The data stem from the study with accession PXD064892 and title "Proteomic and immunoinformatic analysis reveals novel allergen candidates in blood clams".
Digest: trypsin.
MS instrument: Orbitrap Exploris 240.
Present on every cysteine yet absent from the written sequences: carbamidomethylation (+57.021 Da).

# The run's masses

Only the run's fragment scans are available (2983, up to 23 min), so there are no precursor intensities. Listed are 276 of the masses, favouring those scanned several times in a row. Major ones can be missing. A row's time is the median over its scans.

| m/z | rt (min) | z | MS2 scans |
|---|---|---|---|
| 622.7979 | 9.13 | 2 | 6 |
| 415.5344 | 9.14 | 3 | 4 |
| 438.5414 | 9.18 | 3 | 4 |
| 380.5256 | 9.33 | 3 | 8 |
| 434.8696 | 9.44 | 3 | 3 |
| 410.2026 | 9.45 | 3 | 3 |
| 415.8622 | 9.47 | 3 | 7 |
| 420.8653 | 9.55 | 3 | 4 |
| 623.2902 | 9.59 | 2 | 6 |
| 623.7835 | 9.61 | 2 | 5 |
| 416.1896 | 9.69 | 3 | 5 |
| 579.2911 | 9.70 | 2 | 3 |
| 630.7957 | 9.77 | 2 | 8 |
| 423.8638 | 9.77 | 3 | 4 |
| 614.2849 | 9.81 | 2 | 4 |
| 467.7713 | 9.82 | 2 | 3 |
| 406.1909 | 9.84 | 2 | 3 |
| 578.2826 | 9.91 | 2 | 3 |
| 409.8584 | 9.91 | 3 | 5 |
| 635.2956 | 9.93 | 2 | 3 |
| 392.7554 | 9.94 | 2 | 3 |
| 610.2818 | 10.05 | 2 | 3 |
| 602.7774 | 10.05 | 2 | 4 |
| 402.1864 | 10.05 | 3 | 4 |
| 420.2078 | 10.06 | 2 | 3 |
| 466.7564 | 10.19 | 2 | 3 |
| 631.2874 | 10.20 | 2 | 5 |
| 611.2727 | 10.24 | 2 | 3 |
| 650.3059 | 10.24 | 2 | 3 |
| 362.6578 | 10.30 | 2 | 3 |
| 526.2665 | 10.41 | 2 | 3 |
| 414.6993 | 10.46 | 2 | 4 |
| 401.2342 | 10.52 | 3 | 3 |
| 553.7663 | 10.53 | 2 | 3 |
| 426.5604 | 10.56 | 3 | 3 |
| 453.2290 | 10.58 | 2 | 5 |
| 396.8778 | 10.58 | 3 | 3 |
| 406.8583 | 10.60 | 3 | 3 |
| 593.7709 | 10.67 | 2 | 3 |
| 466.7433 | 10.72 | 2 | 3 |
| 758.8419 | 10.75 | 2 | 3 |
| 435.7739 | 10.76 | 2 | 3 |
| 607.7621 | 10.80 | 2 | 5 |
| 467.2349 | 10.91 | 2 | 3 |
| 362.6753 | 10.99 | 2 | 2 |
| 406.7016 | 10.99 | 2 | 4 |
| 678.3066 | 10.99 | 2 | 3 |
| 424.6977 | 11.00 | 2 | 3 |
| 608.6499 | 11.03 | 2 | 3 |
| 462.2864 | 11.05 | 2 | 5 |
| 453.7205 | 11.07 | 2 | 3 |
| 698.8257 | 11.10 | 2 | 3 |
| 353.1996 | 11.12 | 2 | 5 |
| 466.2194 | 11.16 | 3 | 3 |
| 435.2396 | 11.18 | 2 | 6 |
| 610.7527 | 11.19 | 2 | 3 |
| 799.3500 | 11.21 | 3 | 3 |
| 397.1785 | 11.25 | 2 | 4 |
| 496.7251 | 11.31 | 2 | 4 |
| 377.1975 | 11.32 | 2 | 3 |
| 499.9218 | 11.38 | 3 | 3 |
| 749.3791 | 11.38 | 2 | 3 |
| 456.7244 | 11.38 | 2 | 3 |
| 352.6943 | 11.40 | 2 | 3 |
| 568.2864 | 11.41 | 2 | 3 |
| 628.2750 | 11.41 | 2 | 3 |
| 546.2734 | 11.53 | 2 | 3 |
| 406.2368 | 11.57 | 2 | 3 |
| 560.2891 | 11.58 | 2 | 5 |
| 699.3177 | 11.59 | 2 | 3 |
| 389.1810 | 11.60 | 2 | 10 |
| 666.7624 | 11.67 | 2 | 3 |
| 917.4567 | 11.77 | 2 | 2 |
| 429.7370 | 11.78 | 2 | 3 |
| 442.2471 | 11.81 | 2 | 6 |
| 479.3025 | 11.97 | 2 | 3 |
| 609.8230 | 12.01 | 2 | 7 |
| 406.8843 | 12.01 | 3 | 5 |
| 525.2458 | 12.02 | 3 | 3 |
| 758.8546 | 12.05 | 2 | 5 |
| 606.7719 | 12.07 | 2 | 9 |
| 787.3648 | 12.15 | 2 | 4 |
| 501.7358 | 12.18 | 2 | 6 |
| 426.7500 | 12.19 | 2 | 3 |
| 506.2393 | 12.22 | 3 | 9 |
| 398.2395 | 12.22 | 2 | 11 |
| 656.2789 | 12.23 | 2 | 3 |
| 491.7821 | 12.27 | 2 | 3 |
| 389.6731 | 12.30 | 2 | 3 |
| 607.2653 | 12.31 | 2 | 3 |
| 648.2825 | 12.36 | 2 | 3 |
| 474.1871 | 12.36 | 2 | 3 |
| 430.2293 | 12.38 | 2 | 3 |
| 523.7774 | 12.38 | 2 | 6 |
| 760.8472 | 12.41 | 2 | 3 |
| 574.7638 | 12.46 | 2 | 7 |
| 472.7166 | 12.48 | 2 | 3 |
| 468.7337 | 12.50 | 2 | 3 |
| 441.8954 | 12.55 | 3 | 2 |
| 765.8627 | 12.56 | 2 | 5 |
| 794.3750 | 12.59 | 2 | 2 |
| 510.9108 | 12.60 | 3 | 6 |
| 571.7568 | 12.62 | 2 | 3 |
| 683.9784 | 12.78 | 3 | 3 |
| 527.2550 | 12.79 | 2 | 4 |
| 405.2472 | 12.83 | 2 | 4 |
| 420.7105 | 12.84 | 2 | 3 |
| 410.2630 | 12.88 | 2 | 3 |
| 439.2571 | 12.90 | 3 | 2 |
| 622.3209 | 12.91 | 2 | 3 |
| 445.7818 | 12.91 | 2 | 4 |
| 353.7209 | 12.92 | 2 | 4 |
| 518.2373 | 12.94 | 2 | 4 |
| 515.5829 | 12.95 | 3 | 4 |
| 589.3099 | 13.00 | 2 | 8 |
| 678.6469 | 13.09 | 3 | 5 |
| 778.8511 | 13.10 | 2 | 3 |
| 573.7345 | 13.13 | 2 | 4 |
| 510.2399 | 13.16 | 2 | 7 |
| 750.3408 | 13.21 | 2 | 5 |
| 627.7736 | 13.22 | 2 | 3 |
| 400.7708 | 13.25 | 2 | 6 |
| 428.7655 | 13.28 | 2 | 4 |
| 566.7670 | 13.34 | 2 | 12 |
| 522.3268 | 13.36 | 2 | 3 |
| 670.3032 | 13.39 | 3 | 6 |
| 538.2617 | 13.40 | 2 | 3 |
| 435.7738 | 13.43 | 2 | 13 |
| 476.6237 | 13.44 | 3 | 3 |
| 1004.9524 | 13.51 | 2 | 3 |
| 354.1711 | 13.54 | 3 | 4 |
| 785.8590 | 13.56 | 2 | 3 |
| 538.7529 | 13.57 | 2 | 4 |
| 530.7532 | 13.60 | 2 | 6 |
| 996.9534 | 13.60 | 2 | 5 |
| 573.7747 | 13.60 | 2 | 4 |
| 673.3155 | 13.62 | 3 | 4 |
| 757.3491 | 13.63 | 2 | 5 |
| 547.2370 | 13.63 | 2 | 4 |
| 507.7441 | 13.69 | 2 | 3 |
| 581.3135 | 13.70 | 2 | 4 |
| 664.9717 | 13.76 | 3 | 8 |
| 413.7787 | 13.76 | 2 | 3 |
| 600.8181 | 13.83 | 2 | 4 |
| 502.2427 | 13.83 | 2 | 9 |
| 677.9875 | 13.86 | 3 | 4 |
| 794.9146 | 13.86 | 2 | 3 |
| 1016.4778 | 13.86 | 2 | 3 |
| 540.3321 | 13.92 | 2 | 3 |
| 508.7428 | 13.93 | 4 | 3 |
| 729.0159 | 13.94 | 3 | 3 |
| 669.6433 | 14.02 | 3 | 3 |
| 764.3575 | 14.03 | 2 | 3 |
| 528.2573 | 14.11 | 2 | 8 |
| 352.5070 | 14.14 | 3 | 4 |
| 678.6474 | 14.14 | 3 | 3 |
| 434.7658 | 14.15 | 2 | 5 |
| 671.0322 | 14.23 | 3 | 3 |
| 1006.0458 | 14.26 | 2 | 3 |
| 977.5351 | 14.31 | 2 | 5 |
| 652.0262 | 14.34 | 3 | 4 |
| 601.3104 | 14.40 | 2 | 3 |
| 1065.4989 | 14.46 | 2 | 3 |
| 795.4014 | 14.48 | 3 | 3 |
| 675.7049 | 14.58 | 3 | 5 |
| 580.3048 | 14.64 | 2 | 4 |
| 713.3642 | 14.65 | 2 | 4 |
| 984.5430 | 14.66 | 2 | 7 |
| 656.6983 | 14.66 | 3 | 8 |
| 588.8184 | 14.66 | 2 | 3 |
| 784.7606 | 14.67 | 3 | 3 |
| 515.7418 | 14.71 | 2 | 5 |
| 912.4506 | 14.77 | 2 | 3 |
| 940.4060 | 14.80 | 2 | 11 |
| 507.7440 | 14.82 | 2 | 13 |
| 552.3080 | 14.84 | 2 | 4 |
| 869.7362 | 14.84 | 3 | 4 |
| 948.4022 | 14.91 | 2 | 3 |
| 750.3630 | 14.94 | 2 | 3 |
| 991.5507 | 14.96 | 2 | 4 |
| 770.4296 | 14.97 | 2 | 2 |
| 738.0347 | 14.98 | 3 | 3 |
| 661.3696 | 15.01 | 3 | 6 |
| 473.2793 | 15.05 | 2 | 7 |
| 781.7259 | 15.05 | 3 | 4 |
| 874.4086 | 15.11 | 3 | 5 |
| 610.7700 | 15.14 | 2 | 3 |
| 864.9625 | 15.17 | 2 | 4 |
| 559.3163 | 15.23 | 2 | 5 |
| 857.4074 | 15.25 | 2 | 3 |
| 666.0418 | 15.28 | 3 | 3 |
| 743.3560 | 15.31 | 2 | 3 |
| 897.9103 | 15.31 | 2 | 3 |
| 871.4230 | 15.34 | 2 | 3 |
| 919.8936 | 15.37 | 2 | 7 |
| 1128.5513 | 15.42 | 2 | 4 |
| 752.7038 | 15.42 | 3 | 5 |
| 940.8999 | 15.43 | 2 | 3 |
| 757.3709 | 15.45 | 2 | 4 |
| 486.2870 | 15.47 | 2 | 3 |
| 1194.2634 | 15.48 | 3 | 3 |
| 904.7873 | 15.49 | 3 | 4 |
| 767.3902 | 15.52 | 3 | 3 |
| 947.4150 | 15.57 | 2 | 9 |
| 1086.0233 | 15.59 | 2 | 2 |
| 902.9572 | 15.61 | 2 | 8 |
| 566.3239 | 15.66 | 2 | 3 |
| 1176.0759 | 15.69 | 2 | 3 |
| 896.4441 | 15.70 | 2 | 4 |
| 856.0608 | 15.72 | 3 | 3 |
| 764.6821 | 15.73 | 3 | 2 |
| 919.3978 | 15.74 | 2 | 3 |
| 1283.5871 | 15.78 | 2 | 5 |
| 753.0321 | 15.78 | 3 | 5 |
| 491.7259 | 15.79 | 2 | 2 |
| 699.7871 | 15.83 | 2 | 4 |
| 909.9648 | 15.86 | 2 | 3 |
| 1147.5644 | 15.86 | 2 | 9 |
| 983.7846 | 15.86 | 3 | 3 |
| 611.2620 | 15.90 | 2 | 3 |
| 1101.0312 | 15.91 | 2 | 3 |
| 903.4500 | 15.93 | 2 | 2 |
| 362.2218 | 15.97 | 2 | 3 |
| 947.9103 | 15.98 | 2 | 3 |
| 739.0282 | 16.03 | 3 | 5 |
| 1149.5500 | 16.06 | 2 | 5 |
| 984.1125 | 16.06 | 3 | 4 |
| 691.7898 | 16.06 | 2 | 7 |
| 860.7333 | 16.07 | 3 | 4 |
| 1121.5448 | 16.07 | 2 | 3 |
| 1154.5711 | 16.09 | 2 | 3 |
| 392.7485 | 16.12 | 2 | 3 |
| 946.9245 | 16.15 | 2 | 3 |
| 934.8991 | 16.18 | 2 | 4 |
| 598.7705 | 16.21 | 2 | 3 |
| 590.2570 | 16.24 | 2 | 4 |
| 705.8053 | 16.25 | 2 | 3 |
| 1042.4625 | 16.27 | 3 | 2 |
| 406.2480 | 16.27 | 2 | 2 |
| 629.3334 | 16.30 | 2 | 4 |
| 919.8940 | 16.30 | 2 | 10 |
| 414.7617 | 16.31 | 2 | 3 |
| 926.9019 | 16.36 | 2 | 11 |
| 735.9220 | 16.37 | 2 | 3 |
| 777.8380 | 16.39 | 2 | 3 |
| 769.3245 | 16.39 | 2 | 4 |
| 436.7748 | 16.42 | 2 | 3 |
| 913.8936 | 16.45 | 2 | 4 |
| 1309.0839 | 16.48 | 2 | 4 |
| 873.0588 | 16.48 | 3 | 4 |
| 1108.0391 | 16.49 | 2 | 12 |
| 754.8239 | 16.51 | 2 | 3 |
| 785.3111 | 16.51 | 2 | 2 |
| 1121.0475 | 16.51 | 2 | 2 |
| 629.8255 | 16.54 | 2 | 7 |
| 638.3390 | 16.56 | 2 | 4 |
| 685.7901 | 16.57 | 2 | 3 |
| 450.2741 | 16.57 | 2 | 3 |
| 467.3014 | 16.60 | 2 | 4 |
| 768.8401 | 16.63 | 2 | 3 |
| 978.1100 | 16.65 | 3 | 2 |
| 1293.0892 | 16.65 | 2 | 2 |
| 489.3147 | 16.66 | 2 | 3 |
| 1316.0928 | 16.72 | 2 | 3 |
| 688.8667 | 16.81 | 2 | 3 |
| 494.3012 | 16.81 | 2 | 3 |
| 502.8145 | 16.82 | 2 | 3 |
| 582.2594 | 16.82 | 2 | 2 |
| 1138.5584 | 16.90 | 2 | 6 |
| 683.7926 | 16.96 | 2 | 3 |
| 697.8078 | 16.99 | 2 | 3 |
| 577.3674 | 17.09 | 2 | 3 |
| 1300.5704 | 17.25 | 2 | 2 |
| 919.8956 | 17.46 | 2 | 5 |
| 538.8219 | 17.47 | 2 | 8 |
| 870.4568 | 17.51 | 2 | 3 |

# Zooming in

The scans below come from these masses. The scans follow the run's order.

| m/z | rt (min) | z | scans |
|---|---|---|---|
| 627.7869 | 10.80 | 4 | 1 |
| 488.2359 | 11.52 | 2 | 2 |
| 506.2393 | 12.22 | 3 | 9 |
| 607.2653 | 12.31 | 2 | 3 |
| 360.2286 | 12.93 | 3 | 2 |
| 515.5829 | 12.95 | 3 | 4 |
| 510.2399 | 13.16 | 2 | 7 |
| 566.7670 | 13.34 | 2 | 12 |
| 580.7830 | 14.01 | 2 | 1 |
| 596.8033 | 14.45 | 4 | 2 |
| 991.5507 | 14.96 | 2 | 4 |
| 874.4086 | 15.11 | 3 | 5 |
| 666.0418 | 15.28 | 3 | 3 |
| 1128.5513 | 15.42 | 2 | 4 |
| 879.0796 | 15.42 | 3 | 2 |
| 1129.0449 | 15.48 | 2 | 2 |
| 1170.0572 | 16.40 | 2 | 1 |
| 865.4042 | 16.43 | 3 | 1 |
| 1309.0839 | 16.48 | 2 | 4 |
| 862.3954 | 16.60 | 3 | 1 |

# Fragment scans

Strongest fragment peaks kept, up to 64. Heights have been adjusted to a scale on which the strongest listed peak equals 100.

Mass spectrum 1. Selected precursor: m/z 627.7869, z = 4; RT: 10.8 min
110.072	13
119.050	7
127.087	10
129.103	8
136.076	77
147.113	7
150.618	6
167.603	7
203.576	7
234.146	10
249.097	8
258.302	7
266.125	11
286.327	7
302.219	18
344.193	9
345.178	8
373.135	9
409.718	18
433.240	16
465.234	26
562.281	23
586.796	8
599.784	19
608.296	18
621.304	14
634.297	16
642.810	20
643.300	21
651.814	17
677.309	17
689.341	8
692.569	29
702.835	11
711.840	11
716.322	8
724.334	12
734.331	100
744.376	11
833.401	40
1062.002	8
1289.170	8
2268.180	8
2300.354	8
Peptide matches: {"HEDVTYVAEHKDSYVGDEAQSK picked at isotope +1": "low", "YRGVM[+15.9949]VGMGQKDCYIGDEAQSK": "very low"}
Another sequence also explains some of the peaks.
Explained peaks (best match): 734.331 -> y7, 136.076 -> imm(Y), 833.401 -> y8, 562.281 -> y5, 677.309 -> y6, 433.240 -> y4, 110.072 -> imm(H), 234.146 -> y2, 373.135 -> int GDEA, 344.193 -> y3-18, 345.178 -> y3-17, 249.097 -> b2-18, 129.103 -> y1-18, 716.322 -> y7-18, 147.113 -> y1

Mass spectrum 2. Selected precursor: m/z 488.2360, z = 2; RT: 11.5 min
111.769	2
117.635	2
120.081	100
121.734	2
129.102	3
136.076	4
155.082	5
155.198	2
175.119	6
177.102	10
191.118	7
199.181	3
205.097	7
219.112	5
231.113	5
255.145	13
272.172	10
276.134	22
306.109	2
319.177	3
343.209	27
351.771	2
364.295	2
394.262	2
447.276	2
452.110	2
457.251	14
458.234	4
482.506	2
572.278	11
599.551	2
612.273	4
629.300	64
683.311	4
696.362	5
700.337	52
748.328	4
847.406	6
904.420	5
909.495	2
Peptide matches: {"AGFAGNDAPR": "very high"}
Explained peaks: 120.081 -> imm(F), 629.300 -> y6, 700.337 -> y7, 343.209 -> y3, 276.134 -> b3, 255.145 -> y2-17, 572.278 -> y5, 177.102 -> int GF-28, 272.172 -> y2, 191.118 -> int FA-28, 205.097 -> int GF, 175.119 -> y1, 847.406 -> y8, 219.112 -> int FA, 904.420 -> y9, 683.311 -> y7-17, 612.273 -> y6-17, 458.234 -> y4

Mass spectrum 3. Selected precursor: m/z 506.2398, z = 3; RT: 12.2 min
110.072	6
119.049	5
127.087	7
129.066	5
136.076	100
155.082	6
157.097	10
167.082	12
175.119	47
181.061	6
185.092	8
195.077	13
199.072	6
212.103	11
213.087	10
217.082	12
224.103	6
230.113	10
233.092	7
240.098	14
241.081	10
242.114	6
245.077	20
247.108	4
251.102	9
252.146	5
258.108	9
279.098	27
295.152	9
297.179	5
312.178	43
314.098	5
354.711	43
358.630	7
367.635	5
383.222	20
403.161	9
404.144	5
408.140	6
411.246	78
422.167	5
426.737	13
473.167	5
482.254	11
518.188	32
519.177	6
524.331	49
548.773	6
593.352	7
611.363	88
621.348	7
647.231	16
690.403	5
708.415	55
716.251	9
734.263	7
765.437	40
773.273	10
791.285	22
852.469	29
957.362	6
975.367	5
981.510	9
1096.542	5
Peptide matches: {"QEYDESGPSIVHR": "very high"}
Explained peaks: 136.076 -> imm(Y), 611.363 -> y5, 411.246 -> y3, 708.415 -> y6, 524.331 -> y4, 175.119 -> y1, 354.711 -> y6^2+, 312.178 -> y2, 765.437 -> y7, 518.188 -> b4-18, 852.469 -> y8, 279.098 -> int YD, 791.285 -> b7-18, 383.222 -> y7^2+, 245.077 -> int DE, 647.231 -> b5-18, 240.098 -> b2-18, 426.737 -> y8^2+, 167.082 -> int PS-18, 217.082 -> int ES, 482.254 -> y9-18^2+, 230.113 -> a2, 157.097 -> int PS-28, 241.081 -> b2-17, 403.161 -> b3-18, 258.108 -> b2, 981.510 -> y9, 295.152 -> y2-17, 251.102 -> int YD-28, 185.092 -> int PS, 593.352 -> y5-18, 734.263 -> b6-18, 127.087 -> int GP-28, 548.773 -> y10^2+, 224.103 -> int SGP-18, 519.177 -> b4-17, 242.114 -> int SGP, 199.072 -> int ES-18, 408.140 -> int EYD, 155.082 -> int GP, 110.072 -> imm(H), 690.403 -> y6-18, 297.179 -> y5-18^2+, 404.144 -> b3-17, 975.367 -> b9-18, 1096.542 -> y10

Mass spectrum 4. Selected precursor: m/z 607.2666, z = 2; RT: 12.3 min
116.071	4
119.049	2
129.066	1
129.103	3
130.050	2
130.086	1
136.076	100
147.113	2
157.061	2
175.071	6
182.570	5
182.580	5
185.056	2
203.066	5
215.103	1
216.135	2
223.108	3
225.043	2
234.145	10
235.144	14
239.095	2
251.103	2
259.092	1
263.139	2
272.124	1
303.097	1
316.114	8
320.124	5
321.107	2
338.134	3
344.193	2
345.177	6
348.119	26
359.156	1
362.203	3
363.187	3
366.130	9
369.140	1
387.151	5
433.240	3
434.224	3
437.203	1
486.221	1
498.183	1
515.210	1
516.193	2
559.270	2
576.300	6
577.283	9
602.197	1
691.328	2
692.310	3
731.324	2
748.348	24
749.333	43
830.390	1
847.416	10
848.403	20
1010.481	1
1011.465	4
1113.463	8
Peptide matches: {"DSYVGEEAQ[+0.9840]SK": "moderate"}
Explained peaks: 136.076 -> imm(Y), 749.333 -> y7, 348.119 -> b3-18, 848.403 -> y8, 235.144 -> int YV-28, 234.145 -> y2, 366.130 -> b3, 316.114 -> int GEE, 345.177 -> y3-18, 175.071 -> a2, 387.151 -> int GEEA, 203.066 -> b2, 1011.465 -> y9, 434.224 -> y4, 692.310 -> y6, 129.103 -> y1-18, 338.134 -> a3, 223.108 -> int SY-28, 363.187 -> y3, 263.139 -> int YV, 731.324 -> y7-18, 185.056 -> b2-18, 216.135 -> y2-18, 147.113 -> y1, 251.103 -> int SY, 259.092 -> int EE, 830.390 -> y8-18, 130.086 -> y1-17

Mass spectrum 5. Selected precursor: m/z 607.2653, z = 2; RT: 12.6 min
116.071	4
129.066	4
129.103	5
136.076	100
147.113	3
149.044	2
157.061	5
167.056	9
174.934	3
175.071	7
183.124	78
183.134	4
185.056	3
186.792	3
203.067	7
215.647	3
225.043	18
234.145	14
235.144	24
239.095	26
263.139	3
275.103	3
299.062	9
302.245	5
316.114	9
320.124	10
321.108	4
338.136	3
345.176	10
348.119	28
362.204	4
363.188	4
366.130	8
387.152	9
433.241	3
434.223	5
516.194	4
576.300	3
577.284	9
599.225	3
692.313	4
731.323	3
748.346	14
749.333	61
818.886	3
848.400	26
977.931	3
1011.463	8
Peptide matches: {"DSYVGEEAQ[+0.9840]SK": "high"}
Explained peaks: 136.076 -> imm(Y), 749.333 -> y7, 348.119 -> b3-18, 848.400 -> y8, 235.144 -> int YV-28, 234.145 -> y2, 345.176 -> y3-18, 387.152 -> int GEEA, 316.114 -> int GEE, 366.130 -> b3, 1011.463 -> y9, 175.071 -> a2, 203.067 -> b2, 434.223 -> y4, 129.103 -> y1-18, 692.313 -> y6, 363.188 -> y3, 731.323 -> y7-18, 263.139 -> int YV, 185.056 -> b2-18, 338.136 -> a3, 147.113 -> y1

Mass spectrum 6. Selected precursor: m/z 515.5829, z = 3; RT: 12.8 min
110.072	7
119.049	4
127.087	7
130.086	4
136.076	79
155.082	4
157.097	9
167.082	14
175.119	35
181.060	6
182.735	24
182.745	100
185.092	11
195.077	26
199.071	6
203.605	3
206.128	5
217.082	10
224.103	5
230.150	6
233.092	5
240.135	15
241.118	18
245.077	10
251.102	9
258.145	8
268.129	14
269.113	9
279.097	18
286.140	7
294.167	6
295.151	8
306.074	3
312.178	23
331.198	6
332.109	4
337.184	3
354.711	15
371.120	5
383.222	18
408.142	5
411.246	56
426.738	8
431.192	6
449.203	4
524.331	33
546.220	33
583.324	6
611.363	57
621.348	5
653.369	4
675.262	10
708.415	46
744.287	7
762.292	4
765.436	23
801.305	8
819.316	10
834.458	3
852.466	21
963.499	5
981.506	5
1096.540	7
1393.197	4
Relative to scan 3, this peptide measures about 28.03 Da heavier. The peaks in common include scan 3's y6, y6^2+, y7, y7^2+, y8, y8^2+, y9 and y10. Moved by the same mass: that scan's b2 to 286.140.
Peptide matches: {"[+28.0313]-QEYDESGPSIVHR": "high"}
Explained peaks: 136.076 -> imm(Y), 611.363 -> y5, 411.246 -> y3, 708.415 -> y6, 175.119 -> y1, 546.220 -> b4-18, 524.331 -> y4, 765.436 -> y7, 312.178 -> y2, 852.466 -> y8, 383.222 -> y7^2+, 279.097 -> int YD, 354.711 -> y6^2+, 167.082 -> int PS-18, 268.129 -> b2-18, 185.092 -> int PS, 245.077 -> int DE, 217.082 -> int ES, 675.262 -> b5-18, 819.316 -> b7-18, 251.102 -> int YD-28, 269.113 -> b2-17, 157.097 -> b1, 258.145 -> a2, 295.151 -> y2-17, 426.738 -> y8^2+, 127.087 -> int GP-28, 110.072 -> imm(H), 286.140 -> b2, 1096.540 -> y10, 431.192 -> b3-18, 199.071 -> int ES-18, 294.167 -> y2-18, 408.142 -> int EYD, 981.506 -> y9, 963.499 -> y9-18, 206.128 -> y3^2+, 449.203 -> b3, 762.292 -> b6-18, 155.082 -> int GP, 332.109 -> int DES, 834.458 -> y8-18

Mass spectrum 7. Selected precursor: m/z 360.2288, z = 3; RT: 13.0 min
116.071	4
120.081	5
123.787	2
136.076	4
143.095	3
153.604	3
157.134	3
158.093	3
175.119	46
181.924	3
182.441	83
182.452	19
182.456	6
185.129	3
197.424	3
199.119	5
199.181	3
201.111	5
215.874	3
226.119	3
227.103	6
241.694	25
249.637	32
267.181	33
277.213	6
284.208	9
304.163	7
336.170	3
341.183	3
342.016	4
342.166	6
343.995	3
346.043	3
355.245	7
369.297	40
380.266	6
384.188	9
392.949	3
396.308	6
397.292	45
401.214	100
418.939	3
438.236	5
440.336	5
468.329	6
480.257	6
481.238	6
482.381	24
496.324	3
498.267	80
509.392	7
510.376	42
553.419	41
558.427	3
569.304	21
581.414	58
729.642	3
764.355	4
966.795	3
Peptide matches: {"IR[+14.0157]IIAPPER": "high"}
Explained peaks: 401.214 -> y3, 498.267 -> y4, 581.414 -> b5, 175.119 -> y1, 397.292 -> b3, 510.376 -> b4, 553.419 -> a5, 369.297 -> a3, 267.181 -> b2-17, 249.637 -> y4^2+, 482.381 -> a4, 569.304 -> y5, 284.208 -> b2, 384.188 -> y3-17, 304.163 -> y2, 480.257 -> y4-18, 380.266 -> b3-17, 468.329 -> int R[+14.0157]IIA, 227.103 -> int PE, 481.238 -> y4-17, 201.111 -> y3^2+, 158.093 -> y1-17, 185.129 -> int IA, 157.134 -> int IA-28

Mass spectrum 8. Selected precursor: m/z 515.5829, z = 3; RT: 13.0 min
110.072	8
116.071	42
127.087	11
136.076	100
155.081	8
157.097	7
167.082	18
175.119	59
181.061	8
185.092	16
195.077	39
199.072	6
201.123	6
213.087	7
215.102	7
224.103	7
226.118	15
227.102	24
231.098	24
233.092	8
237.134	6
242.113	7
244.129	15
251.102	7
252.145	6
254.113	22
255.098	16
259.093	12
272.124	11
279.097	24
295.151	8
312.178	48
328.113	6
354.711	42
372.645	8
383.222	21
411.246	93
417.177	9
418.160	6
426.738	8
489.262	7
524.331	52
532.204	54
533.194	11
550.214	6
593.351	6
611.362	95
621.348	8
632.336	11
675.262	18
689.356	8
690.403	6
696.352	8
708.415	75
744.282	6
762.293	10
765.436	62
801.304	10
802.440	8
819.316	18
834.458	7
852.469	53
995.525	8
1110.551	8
Relative to scan 3, the neutral mass is about 28.03 Da heavier. Shared peaks include that scan's y4, y5, y6, y6^2+, y7, y7^2+, y8 and y8^2+.
Peptide matches: {"QE[+14.0157]YDE[+14.0157]SGPSIVHR": "high"}
Explained peaks: 136.076 -> imm(Y), 611.362 -> y5, 411.246 -> y3, 708.415 -> y6, 765.436 -> y7, 175.119 -> y1, 532.204 -> b4-18, 852.469 -> y8, 524.331 -> y4, 312.178 -> y2, 354.711 -> y6^2+, 231.098 -> int E[+14.0157]S, 279.097 -> int YD, 254.113 -> b2-18, 383.222 -> y7^2+, 819.316 -> b7-18, 675.262 -> b5-18, 167.082 -> int PS-18, 185.092 -> int PS, 255.098 -> b2-17, 244.129 -> a2, 259.093 -> int DE[+14.0157], 127.087 -> int GP-28, 272.124 -> b2, 762.293 -> b6-18, 417.177 -> b3-18, 995.525 -> y9, 426.738 -> y8^2+, 155.081 -> int GP, 110.072 -> imm(H), 295.151 -> y2-17, 1110.551 -> y10, 251.102 -> int YD-28, 224.103 -> int SGP-18, 834.458 -> y8-18, 213.087 -> int E[+14.0157]S-18, 242.113 -> int SGP, 489.262 -> y9-18^2+, 157.097 -> int PS-28, 201.123 -> int SI, 690.403 -> y6-18, 593.351 -> y5-18, 237.134 -> int VH, 550.214 -> b4, 418.160 -> b3-17

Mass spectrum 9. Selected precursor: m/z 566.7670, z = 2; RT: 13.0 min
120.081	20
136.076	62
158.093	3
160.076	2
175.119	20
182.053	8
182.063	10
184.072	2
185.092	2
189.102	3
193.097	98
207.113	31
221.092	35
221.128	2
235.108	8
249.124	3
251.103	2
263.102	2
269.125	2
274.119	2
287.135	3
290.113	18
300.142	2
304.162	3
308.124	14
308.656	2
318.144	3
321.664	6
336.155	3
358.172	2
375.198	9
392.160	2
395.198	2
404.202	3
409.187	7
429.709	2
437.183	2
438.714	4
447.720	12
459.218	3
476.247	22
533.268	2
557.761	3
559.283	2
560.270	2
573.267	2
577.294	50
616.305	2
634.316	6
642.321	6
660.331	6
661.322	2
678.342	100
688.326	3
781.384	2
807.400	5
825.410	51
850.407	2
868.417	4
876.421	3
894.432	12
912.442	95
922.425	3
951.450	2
Peptide matches: {"GYSFTTTAER": "very high"}
Explained peaks: 678.342 -> y6, 193.097 -> a2, 912.442 -> y8, 136.076 -> imm(Y), 825.410 -> y7, 577.294 -> y5, 221.092 -> b2, 207.113 -> int SF-28, 476.247 -> y4, 175.119 -> y1, 120.081 -> imm(F), 290.113 -> b3-18, 308.124 -> b3, 894.432 -> y8-18, 447.720 -> y8-18^2+, 375.198 -> y3, 235.108 -> int SF, 660.331 -> y6-18, 807.400 -> y7-18, 287.135 -> y2-17, 249.124 -> int FT, 304.162 -> y2, 404.202 -> y7-18^2+, 336.155 -> int SFT, 557.761 -> prec-18^2+, 158.093 -> y1-17, 459.218 -> y4-17, 318.144 -> int SFT-18, 661.322 -> y6-17, 559.283 -> y5-18, 221.128 -> int FT-28, 358.172 -> y3-17, 251.103 -> int YS, 560.270 -> y5-17, 437.183 -> b4-18

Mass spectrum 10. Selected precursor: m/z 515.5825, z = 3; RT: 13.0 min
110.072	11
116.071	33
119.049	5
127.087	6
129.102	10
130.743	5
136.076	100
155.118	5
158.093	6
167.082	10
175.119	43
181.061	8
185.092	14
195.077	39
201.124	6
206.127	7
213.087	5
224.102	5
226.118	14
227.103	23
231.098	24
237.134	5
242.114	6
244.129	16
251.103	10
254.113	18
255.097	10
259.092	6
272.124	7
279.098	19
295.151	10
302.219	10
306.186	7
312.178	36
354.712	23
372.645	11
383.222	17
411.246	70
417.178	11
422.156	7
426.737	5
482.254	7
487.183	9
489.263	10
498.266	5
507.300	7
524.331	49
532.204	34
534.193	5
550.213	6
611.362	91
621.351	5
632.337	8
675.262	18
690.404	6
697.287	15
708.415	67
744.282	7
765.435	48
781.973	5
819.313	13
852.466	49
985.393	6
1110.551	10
Same precursor as scan 8 and at about the same time. Shared peaks include scan 8's y5, y6, y6^2+, y7, y7^2+, y8, y8^2+ and y10.
Peptide matches: {"QE[+14.0157]YDE[+14.0157]SGPSIVHR": "high"}
Explained peaks: 136.076 -> imm(Y), 611.362 -> y5, 411.246 -> y3, 708.415 -> y6, 852.466 -> y8, 524.331 -> y4, 765.435 -> y7, 175.119 -> y1, 312.178 -> y2, 532.204 -> b4-18, 231.098 -> int E[+14.0157]S, 354.712 -> y6^2+, 279.098 -> int YD, 254.113 -> b2-18, 675.262 -> b5-18, 383.222 -> y7^2+, 244.129 -> a2, 185.092 -> int PS, 819.313 -> b7-18, 417.178 -> b3-18, 110.072 -> imm(H), 167.082 -> int PS-18, 1110.551 -> y10, 255.097 -> b2-17, 251.103 -> int YD-28, 295.151 -> y2-17, 489.263 -> y9-18^2+, 206.127 -> y3^2+, 507.300 -> y4-17, 272.124 -> b2, 306.186 -> y5^2+, 422.156 -> int E[+14.0157]YD, 242.114 -> int SGP, 690.404 -> y6-18, 259.092 -> int DE[+14.0157], 550.213 -> b4, 201.124 -> int SI, 158.093 -> y1-17, 213.087 -> int E[+14.0157]S-18, 224.102 -> int SGP-18, 237.134 -> int VH, 498.266 -> y9^2+, 426.737 -> y8^2+

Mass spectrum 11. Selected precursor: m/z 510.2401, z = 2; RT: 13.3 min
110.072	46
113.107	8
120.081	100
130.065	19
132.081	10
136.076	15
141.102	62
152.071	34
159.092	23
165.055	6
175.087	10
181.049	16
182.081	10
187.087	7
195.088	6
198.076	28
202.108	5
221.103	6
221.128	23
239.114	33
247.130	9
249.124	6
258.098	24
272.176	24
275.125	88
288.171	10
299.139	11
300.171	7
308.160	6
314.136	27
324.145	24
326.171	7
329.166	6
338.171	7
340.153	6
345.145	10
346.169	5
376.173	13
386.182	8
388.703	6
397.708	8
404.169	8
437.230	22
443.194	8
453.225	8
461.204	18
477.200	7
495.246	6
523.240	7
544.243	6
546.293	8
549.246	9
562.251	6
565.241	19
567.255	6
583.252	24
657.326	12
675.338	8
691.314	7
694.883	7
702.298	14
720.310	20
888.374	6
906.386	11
Peptide matches: {"IWHHTYY": "high"}
Explained peaks: 110.072 -> imm(H), 272.176 -> a2, 583.252 -> y4, 159.092 -> imm(W), 437.230 -> b3, 720.310 -> y5, 565.241 -> y4-18, 461.204 -> int WHH, 136.076 -> imm(Y), 702.298 -> y5-18, 376.173 -> int HHT, 657.326 -> b5-18, 906.386 -> y6, 182.081 -> y1, 345.145 -> y2, 675.338 -> b5, 300.171 -> b2, 338.171 -> b5^2+, 329.166 -> b5-18^2+, 562.251 -> int WHHT, 888.374 -> y6-18

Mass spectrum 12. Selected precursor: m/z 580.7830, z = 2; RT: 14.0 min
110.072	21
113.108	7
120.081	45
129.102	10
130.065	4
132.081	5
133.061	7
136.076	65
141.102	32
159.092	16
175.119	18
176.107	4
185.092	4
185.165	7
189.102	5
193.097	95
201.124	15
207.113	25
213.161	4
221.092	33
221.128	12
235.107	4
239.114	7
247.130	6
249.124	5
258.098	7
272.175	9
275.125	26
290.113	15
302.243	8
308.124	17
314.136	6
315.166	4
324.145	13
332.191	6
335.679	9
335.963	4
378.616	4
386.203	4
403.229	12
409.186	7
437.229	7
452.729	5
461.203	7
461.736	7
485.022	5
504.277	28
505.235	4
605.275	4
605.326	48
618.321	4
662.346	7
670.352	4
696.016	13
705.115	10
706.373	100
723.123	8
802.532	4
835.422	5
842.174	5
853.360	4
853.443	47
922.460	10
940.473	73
Compared with scan 9, the neutral mass is about 28.03 Da heavier. Shared peaks include that scan's b2 and b3. Moved by the same mass: scan 9's y2 to 332.191, y3 to 403.229, y4 to 504.277, y5 to 605.326, y6 to 706.373.
Peptide matches: {"GYSFTTTAE[+14.0157]R[+14.0157]": "high"}
Explained peaks: 706.373 -> y6, 193.097 -> a2, 940.473 -> y8, 136.076 -> imm(Y), 605.326 -> y5, 853.443 -> y7, 120.081 -> imm(F), 221.092 -> b2, 504.277 -> y4, 207.113 -> int SF-28, 308.124 -> b3, 290.113 -> b3-18, 403.229 -> y3, 221.128 -> int FT-28, 922.460 -> y8-18, 461.736 -> y8-18^2+, 332.191 -> y2, 249.124 -> int FT, 235.107 -> int SF, 315.166 -> y2-17, 386.203 -> y3-17

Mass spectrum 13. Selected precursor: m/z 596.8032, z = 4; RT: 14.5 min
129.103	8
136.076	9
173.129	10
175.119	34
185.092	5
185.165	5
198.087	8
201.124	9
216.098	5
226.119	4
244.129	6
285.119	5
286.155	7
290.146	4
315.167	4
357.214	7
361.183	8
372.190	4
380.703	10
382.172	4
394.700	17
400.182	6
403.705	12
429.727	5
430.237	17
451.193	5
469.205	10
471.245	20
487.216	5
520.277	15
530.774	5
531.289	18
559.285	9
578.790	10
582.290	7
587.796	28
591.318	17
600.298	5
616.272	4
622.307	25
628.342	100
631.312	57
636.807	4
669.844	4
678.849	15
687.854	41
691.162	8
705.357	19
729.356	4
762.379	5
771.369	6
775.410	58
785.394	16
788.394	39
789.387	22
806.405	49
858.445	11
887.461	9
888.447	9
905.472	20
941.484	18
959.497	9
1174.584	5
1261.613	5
Peptide matches: none found

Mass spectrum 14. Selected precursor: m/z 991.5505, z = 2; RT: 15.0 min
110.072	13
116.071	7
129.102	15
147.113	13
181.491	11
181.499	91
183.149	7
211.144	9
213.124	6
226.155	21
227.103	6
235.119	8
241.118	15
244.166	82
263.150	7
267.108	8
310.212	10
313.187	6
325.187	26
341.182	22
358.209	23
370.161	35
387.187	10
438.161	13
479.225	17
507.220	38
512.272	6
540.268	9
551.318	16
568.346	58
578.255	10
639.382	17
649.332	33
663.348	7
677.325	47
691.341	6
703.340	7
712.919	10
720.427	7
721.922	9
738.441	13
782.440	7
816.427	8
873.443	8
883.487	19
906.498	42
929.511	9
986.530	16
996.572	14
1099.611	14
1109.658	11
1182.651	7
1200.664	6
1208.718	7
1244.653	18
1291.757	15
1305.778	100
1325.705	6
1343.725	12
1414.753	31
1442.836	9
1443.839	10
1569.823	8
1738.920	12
Peptide matches: {"IAPEEHPILLTEAPLNPK": "high"}
Explained peaks: 1305.778 -> y12, 244.166 -> y2, 568.346 -> y5, 677.325 -> b6, 649.332 -> a6, 1414.753 -> b13, 325.187 -> int PLN, 358.209 -> y3, 341.182 -> y3-17, 226.155 -> y2-18, 639.382 -> y6, 551.318 -> y5-17, 129.102 -> y1-18, 147.113 -> y1, 110.072 -> imm(H), 1343.725 -> b12, 1443.839 -> y13 13C, 712.919 -> y13-18^2+, 211.144 -> int PI, 1442.836 -> y13, 721.922 -> y13^2+, 540.268 -> b5, 235.119 -> int HP, 267.108 -> int EH, 703.340 -> int PEEHPI, 1208.718 -> y11, 183.149 -> int PI-28, 227.103 -> int PE, 1325.705 -> b12-18, 512.272 -> a5

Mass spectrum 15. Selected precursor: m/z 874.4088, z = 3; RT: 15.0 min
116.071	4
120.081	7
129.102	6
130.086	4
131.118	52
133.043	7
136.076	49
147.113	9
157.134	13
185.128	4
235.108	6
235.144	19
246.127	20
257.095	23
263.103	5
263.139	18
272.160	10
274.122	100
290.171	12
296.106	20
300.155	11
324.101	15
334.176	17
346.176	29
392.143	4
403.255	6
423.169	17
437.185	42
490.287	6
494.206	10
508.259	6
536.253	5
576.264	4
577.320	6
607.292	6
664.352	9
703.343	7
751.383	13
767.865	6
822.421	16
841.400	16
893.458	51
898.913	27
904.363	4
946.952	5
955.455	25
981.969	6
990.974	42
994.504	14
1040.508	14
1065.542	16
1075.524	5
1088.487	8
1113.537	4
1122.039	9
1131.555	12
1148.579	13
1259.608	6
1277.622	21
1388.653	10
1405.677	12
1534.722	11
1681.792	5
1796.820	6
Peptide matches: no confident match

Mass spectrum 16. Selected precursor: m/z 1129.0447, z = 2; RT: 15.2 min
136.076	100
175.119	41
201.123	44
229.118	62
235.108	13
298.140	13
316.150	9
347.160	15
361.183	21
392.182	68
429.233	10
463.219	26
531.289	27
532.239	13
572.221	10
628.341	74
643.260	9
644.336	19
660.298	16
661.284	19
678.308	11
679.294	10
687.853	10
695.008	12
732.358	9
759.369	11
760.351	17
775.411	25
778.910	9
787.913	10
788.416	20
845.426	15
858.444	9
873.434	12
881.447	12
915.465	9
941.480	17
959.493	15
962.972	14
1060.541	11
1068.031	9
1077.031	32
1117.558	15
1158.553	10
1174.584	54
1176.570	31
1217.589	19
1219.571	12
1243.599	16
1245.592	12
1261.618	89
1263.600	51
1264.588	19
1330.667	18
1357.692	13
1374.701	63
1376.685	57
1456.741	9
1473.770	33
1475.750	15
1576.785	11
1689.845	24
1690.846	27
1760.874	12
Peptide matches: unassigned

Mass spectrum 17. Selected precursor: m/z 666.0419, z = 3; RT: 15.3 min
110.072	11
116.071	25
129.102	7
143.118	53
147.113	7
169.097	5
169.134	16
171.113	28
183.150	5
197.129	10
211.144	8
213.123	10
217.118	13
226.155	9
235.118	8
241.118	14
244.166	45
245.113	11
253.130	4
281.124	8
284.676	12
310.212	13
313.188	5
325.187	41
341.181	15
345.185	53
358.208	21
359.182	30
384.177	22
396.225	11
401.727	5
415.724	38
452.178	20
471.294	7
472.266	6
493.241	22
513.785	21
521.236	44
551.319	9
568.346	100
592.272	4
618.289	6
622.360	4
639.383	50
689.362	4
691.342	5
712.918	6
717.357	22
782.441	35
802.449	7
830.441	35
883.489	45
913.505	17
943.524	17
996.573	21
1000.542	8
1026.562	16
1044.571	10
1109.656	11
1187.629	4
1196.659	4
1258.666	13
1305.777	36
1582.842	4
Peptide matches: {"IAPE[+14.0157]EHPVLLTE[+14.0157]APLNPK": "low", "IAPEE[+14.0157]HPVLLTE[+14.0157]APLNPK": "low"}
Same sequence; the site is what is uncertain.
Explained peaks (best match): 568.346 -> y5, 639.383 -> y6, 244.166 -> y2, 883.489 -> y8, 325.187 -> int PLN, 1305.777 -> y12, 782.441 -> y7, 996.573 -> y9, 358.208 -> y3, 341.181 -> y3-17, 310.212 -> int PVL, 284.676 -> y5^2+, 396.225 -> int APLN, 1109.656 -> y10, 110.072 -> imm(H), 551.319 -> y5-17, 226.155 -> y2-18, 1000.542 -> b9, 147.113 -> y1, 471.294 -> y4, 129.102 -> y1-18, 712.918 -> y13-18^2+, 691.342 -> b6, 622.360 -> y6-17, 1196.659 -> b11-18

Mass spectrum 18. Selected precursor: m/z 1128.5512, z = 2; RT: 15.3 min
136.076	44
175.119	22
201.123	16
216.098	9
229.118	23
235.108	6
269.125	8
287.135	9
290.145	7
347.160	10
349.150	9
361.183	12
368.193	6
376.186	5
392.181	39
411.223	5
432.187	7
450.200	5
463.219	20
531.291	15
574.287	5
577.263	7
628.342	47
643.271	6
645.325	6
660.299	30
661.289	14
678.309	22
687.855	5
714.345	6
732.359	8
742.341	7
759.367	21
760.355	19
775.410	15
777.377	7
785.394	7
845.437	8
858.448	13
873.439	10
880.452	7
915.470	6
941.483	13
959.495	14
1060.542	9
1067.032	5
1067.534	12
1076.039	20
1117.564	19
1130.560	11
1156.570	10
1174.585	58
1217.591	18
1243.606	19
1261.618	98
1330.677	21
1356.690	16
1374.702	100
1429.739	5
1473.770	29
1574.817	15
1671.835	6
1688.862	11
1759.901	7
Peptide matches: no confident match

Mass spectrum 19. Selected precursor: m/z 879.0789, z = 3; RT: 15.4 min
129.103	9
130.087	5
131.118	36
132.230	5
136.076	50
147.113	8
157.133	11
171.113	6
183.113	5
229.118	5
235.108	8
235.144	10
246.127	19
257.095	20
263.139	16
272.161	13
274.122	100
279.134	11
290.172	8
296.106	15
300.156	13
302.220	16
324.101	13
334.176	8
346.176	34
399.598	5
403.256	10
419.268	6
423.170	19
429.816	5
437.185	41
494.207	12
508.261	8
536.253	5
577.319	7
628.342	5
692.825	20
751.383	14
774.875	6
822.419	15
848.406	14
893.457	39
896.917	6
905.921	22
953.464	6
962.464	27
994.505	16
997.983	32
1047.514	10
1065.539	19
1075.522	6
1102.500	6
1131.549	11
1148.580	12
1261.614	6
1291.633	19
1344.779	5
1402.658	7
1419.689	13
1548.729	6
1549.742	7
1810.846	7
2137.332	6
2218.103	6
Peptide matches: unidentified

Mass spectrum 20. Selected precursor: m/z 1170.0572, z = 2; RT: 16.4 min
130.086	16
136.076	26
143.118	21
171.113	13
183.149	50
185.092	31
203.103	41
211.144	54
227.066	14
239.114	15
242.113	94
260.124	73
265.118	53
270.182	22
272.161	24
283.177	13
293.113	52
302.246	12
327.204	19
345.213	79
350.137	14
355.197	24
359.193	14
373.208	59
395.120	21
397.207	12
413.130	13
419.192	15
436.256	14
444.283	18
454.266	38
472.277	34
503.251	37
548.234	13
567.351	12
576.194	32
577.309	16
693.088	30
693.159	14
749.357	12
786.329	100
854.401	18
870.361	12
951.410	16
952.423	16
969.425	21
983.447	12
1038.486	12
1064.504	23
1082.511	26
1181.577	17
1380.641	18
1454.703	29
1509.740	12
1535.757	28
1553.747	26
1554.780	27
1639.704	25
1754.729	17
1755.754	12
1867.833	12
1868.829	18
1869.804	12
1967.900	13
Peptide matches: {"TTGIVLDSGDGVSHAVPM[+15.9949]FEGYA": "high"}
Explained peaks: 242.113 -> b3-18, 345.213 -> a4, 260.124 -> b3, 373.208 -> b4, 203.103 -> b2, 454.266 -> b5-18, 472.277 -> b5, 185.092 -> b2-18, 136.076 -> imm(Y), 1639.704 -> y16, 355.197 -> b4-18, 272.161 -> int TGI, 270.182 -> int GIV, 444.283 -> a5, 1868.829 -> y18 13C, 1754.729 -> y17, 350.137 -> int EGY, 1867.833 -> y18, 567.351 -> b6-18

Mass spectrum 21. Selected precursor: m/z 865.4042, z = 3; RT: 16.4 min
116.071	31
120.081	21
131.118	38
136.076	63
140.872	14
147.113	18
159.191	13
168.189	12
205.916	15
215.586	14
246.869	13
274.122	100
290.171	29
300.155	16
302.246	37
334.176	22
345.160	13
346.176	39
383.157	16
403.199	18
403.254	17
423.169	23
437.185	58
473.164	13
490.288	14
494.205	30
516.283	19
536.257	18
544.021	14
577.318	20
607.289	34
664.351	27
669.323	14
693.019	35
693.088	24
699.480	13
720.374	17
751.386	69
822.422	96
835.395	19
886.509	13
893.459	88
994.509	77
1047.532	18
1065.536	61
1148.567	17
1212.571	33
Peptide matches: {"LCYVALDFETEMQTAASSSSLE[+14.0157]K": "high"}
Explained peaks: 274.122 -> b2, 822.422 -> y8, 893.459 -> y9, 994.509 -> y10, 751.386 -> y7, 136.076 -> imm(Y), 437.185 -> b3, 607.289 -> b5, 1212.571 -> b10, 494.205 -> int CYVA, 290.171 -> y2, 664.351 -> y6, 423.169 -> int CYV, 334.176 -> int YVA, 120.081 -> imm(F), 577.318 -> y5, 835.395 -> b7, 403.199 -> y8-17^2+, 147.113 -> y1, 536.257 -> b4, 403.254 -> y3, 720.374 -> b6, 300.155 -> int ALD, 490.288 -> y4

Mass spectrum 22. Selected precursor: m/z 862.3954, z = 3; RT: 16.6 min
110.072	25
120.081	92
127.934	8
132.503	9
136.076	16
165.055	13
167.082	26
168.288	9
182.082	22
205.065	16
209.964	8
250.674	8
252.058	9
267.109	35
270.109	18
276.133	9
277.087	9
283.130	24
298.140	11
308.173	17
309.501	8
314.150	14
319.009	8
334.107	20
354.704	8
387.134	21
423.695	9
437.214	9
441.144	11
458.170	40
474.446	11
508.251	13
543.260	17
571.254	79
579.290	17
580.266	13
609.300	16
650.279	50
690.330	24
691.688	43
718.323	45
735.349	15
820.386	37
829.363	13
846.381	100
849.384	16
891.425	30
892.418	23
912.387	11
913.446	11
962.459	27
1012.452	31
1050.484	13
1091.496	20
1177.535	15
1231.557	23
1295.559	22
Peptide matches: {"CPEALFQPSFVGMETTGIHEATY": "high"}
Explained peaks: 846.381 -> b7, 120.081 -> imm(F), 571.254 -> b5, 718.323 -> b6, 458.170 -> b4, 267.109 -> int HE, 1012.452 -> b9-18, 891.425 -> y8, 110.072 -> imm(H), 283.130 -> y2, 690.330 -> a6, 182.082 -> y1, 387.134 -> b3, 543.260 -> a5, 308.173 -> int GIH, 136.076 -> imm(Y), 1177.535 -> b10, 829.363 -> b7-17, 298.140 -> int PEA, 276.133 -> int FQ, 437.214 -> int GIHE

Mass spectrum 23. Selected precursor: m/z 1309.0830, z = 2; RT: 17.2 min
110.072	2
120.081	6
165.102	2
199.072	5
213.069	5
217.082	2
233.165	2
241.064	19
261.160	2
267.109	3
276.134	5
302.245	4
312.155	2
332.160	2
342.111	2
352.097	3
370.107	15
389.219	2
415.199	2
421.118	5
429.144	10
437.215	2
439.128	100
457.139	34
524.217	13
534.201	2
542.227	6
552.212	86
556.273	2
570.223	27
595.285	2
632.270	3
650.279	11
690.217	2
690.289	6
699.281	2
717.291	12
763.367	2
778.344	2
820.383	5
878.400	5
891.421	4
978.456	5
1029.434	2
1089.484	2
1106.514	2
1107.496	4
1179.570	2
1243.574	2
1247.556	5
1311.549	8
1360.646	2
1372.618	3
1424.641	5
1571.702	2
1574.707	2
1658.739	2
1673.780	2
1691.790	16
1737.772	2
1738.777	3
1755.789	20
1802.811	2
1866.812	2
Peptide matches: {"CPESLFQPSFLGM[+15.9949]ESAGIHETTY": "very high"}
Explained peaks: 1755.789 -> y16, 1691.790 -> y16-64, 650.279 -> y5, 1311.549 -> y12, 120.081 -> imm(F), 1247.556 -> y12-64, 978.456 -> y9, 820.383 -> y7, 1424.641 -> y13, 878.400 -> y16^2+, 891.421 -> y8, 1107.496 -> y10, 1738.777 -> y16-18 13C, 632.270 -> y5-18, 1571.702 -> y14, 1089.484 -> y10-18, 1029.434 -> b9-17, 1737.772 -> y16-18, 1360.646 -> y13-64, 110.072 -> imm(H), 1866.812 -> y17-17, 763.367 -> y6, 1658.739 -> y15

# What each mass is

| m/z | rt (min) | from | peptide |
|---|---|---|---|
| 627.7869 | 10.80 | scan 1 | HEDVTYVAEHKDSYVGDEAQSK picked at isotope +1 (uncertain) |
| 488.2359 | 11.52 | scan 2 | AGFAGNDAPR |
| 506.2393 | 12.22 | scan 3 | QEYDESGPSIVHR |
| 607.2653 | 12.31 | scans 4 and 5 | DSYVGEEAQ[+0.9840]SK |
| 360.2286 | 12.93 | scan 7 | IR[+14.0157]IIAPPER |
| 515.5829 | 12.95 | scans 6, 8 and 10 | [+28.0313]-QEYDESGPSIVHR |
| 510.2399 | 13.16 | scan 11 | IWHHTYY |
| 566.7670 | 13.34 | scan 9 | GYSFTTTAER |
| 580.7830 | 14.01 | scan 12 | GYSFTTTAE[+14.0157]R[+14.0157] |
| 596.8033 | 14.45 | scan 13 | unlabelled |
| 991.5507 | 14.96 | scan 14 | IAPEEHPILLTEAPLNPK |
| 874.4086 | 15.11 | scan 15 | unlabelled |
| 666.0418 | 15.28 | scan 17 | IAPE[+14.0157]EHPVLLTE[+14.0157]APLNPK (site uncertain) |
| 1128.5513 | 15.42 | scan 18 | unlabelled |
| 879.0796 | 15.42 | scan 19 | unlabelled |
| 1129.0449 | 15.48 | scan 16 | unlabelled |
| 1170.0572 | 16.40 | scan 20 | TTGIVLDSGDGVSHAVPM[+15.9949]FEGYA |
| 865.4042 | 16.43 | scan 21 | LCYVALDFETEMQTAASSSSLE[+14.0157]K |
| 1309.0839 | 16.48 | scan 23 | CPESLFQPSFLGM[+15.9949]ESAGIHETTY |
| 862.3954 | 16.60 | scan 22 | CPEALFQPSFVGMETTGIHEATY |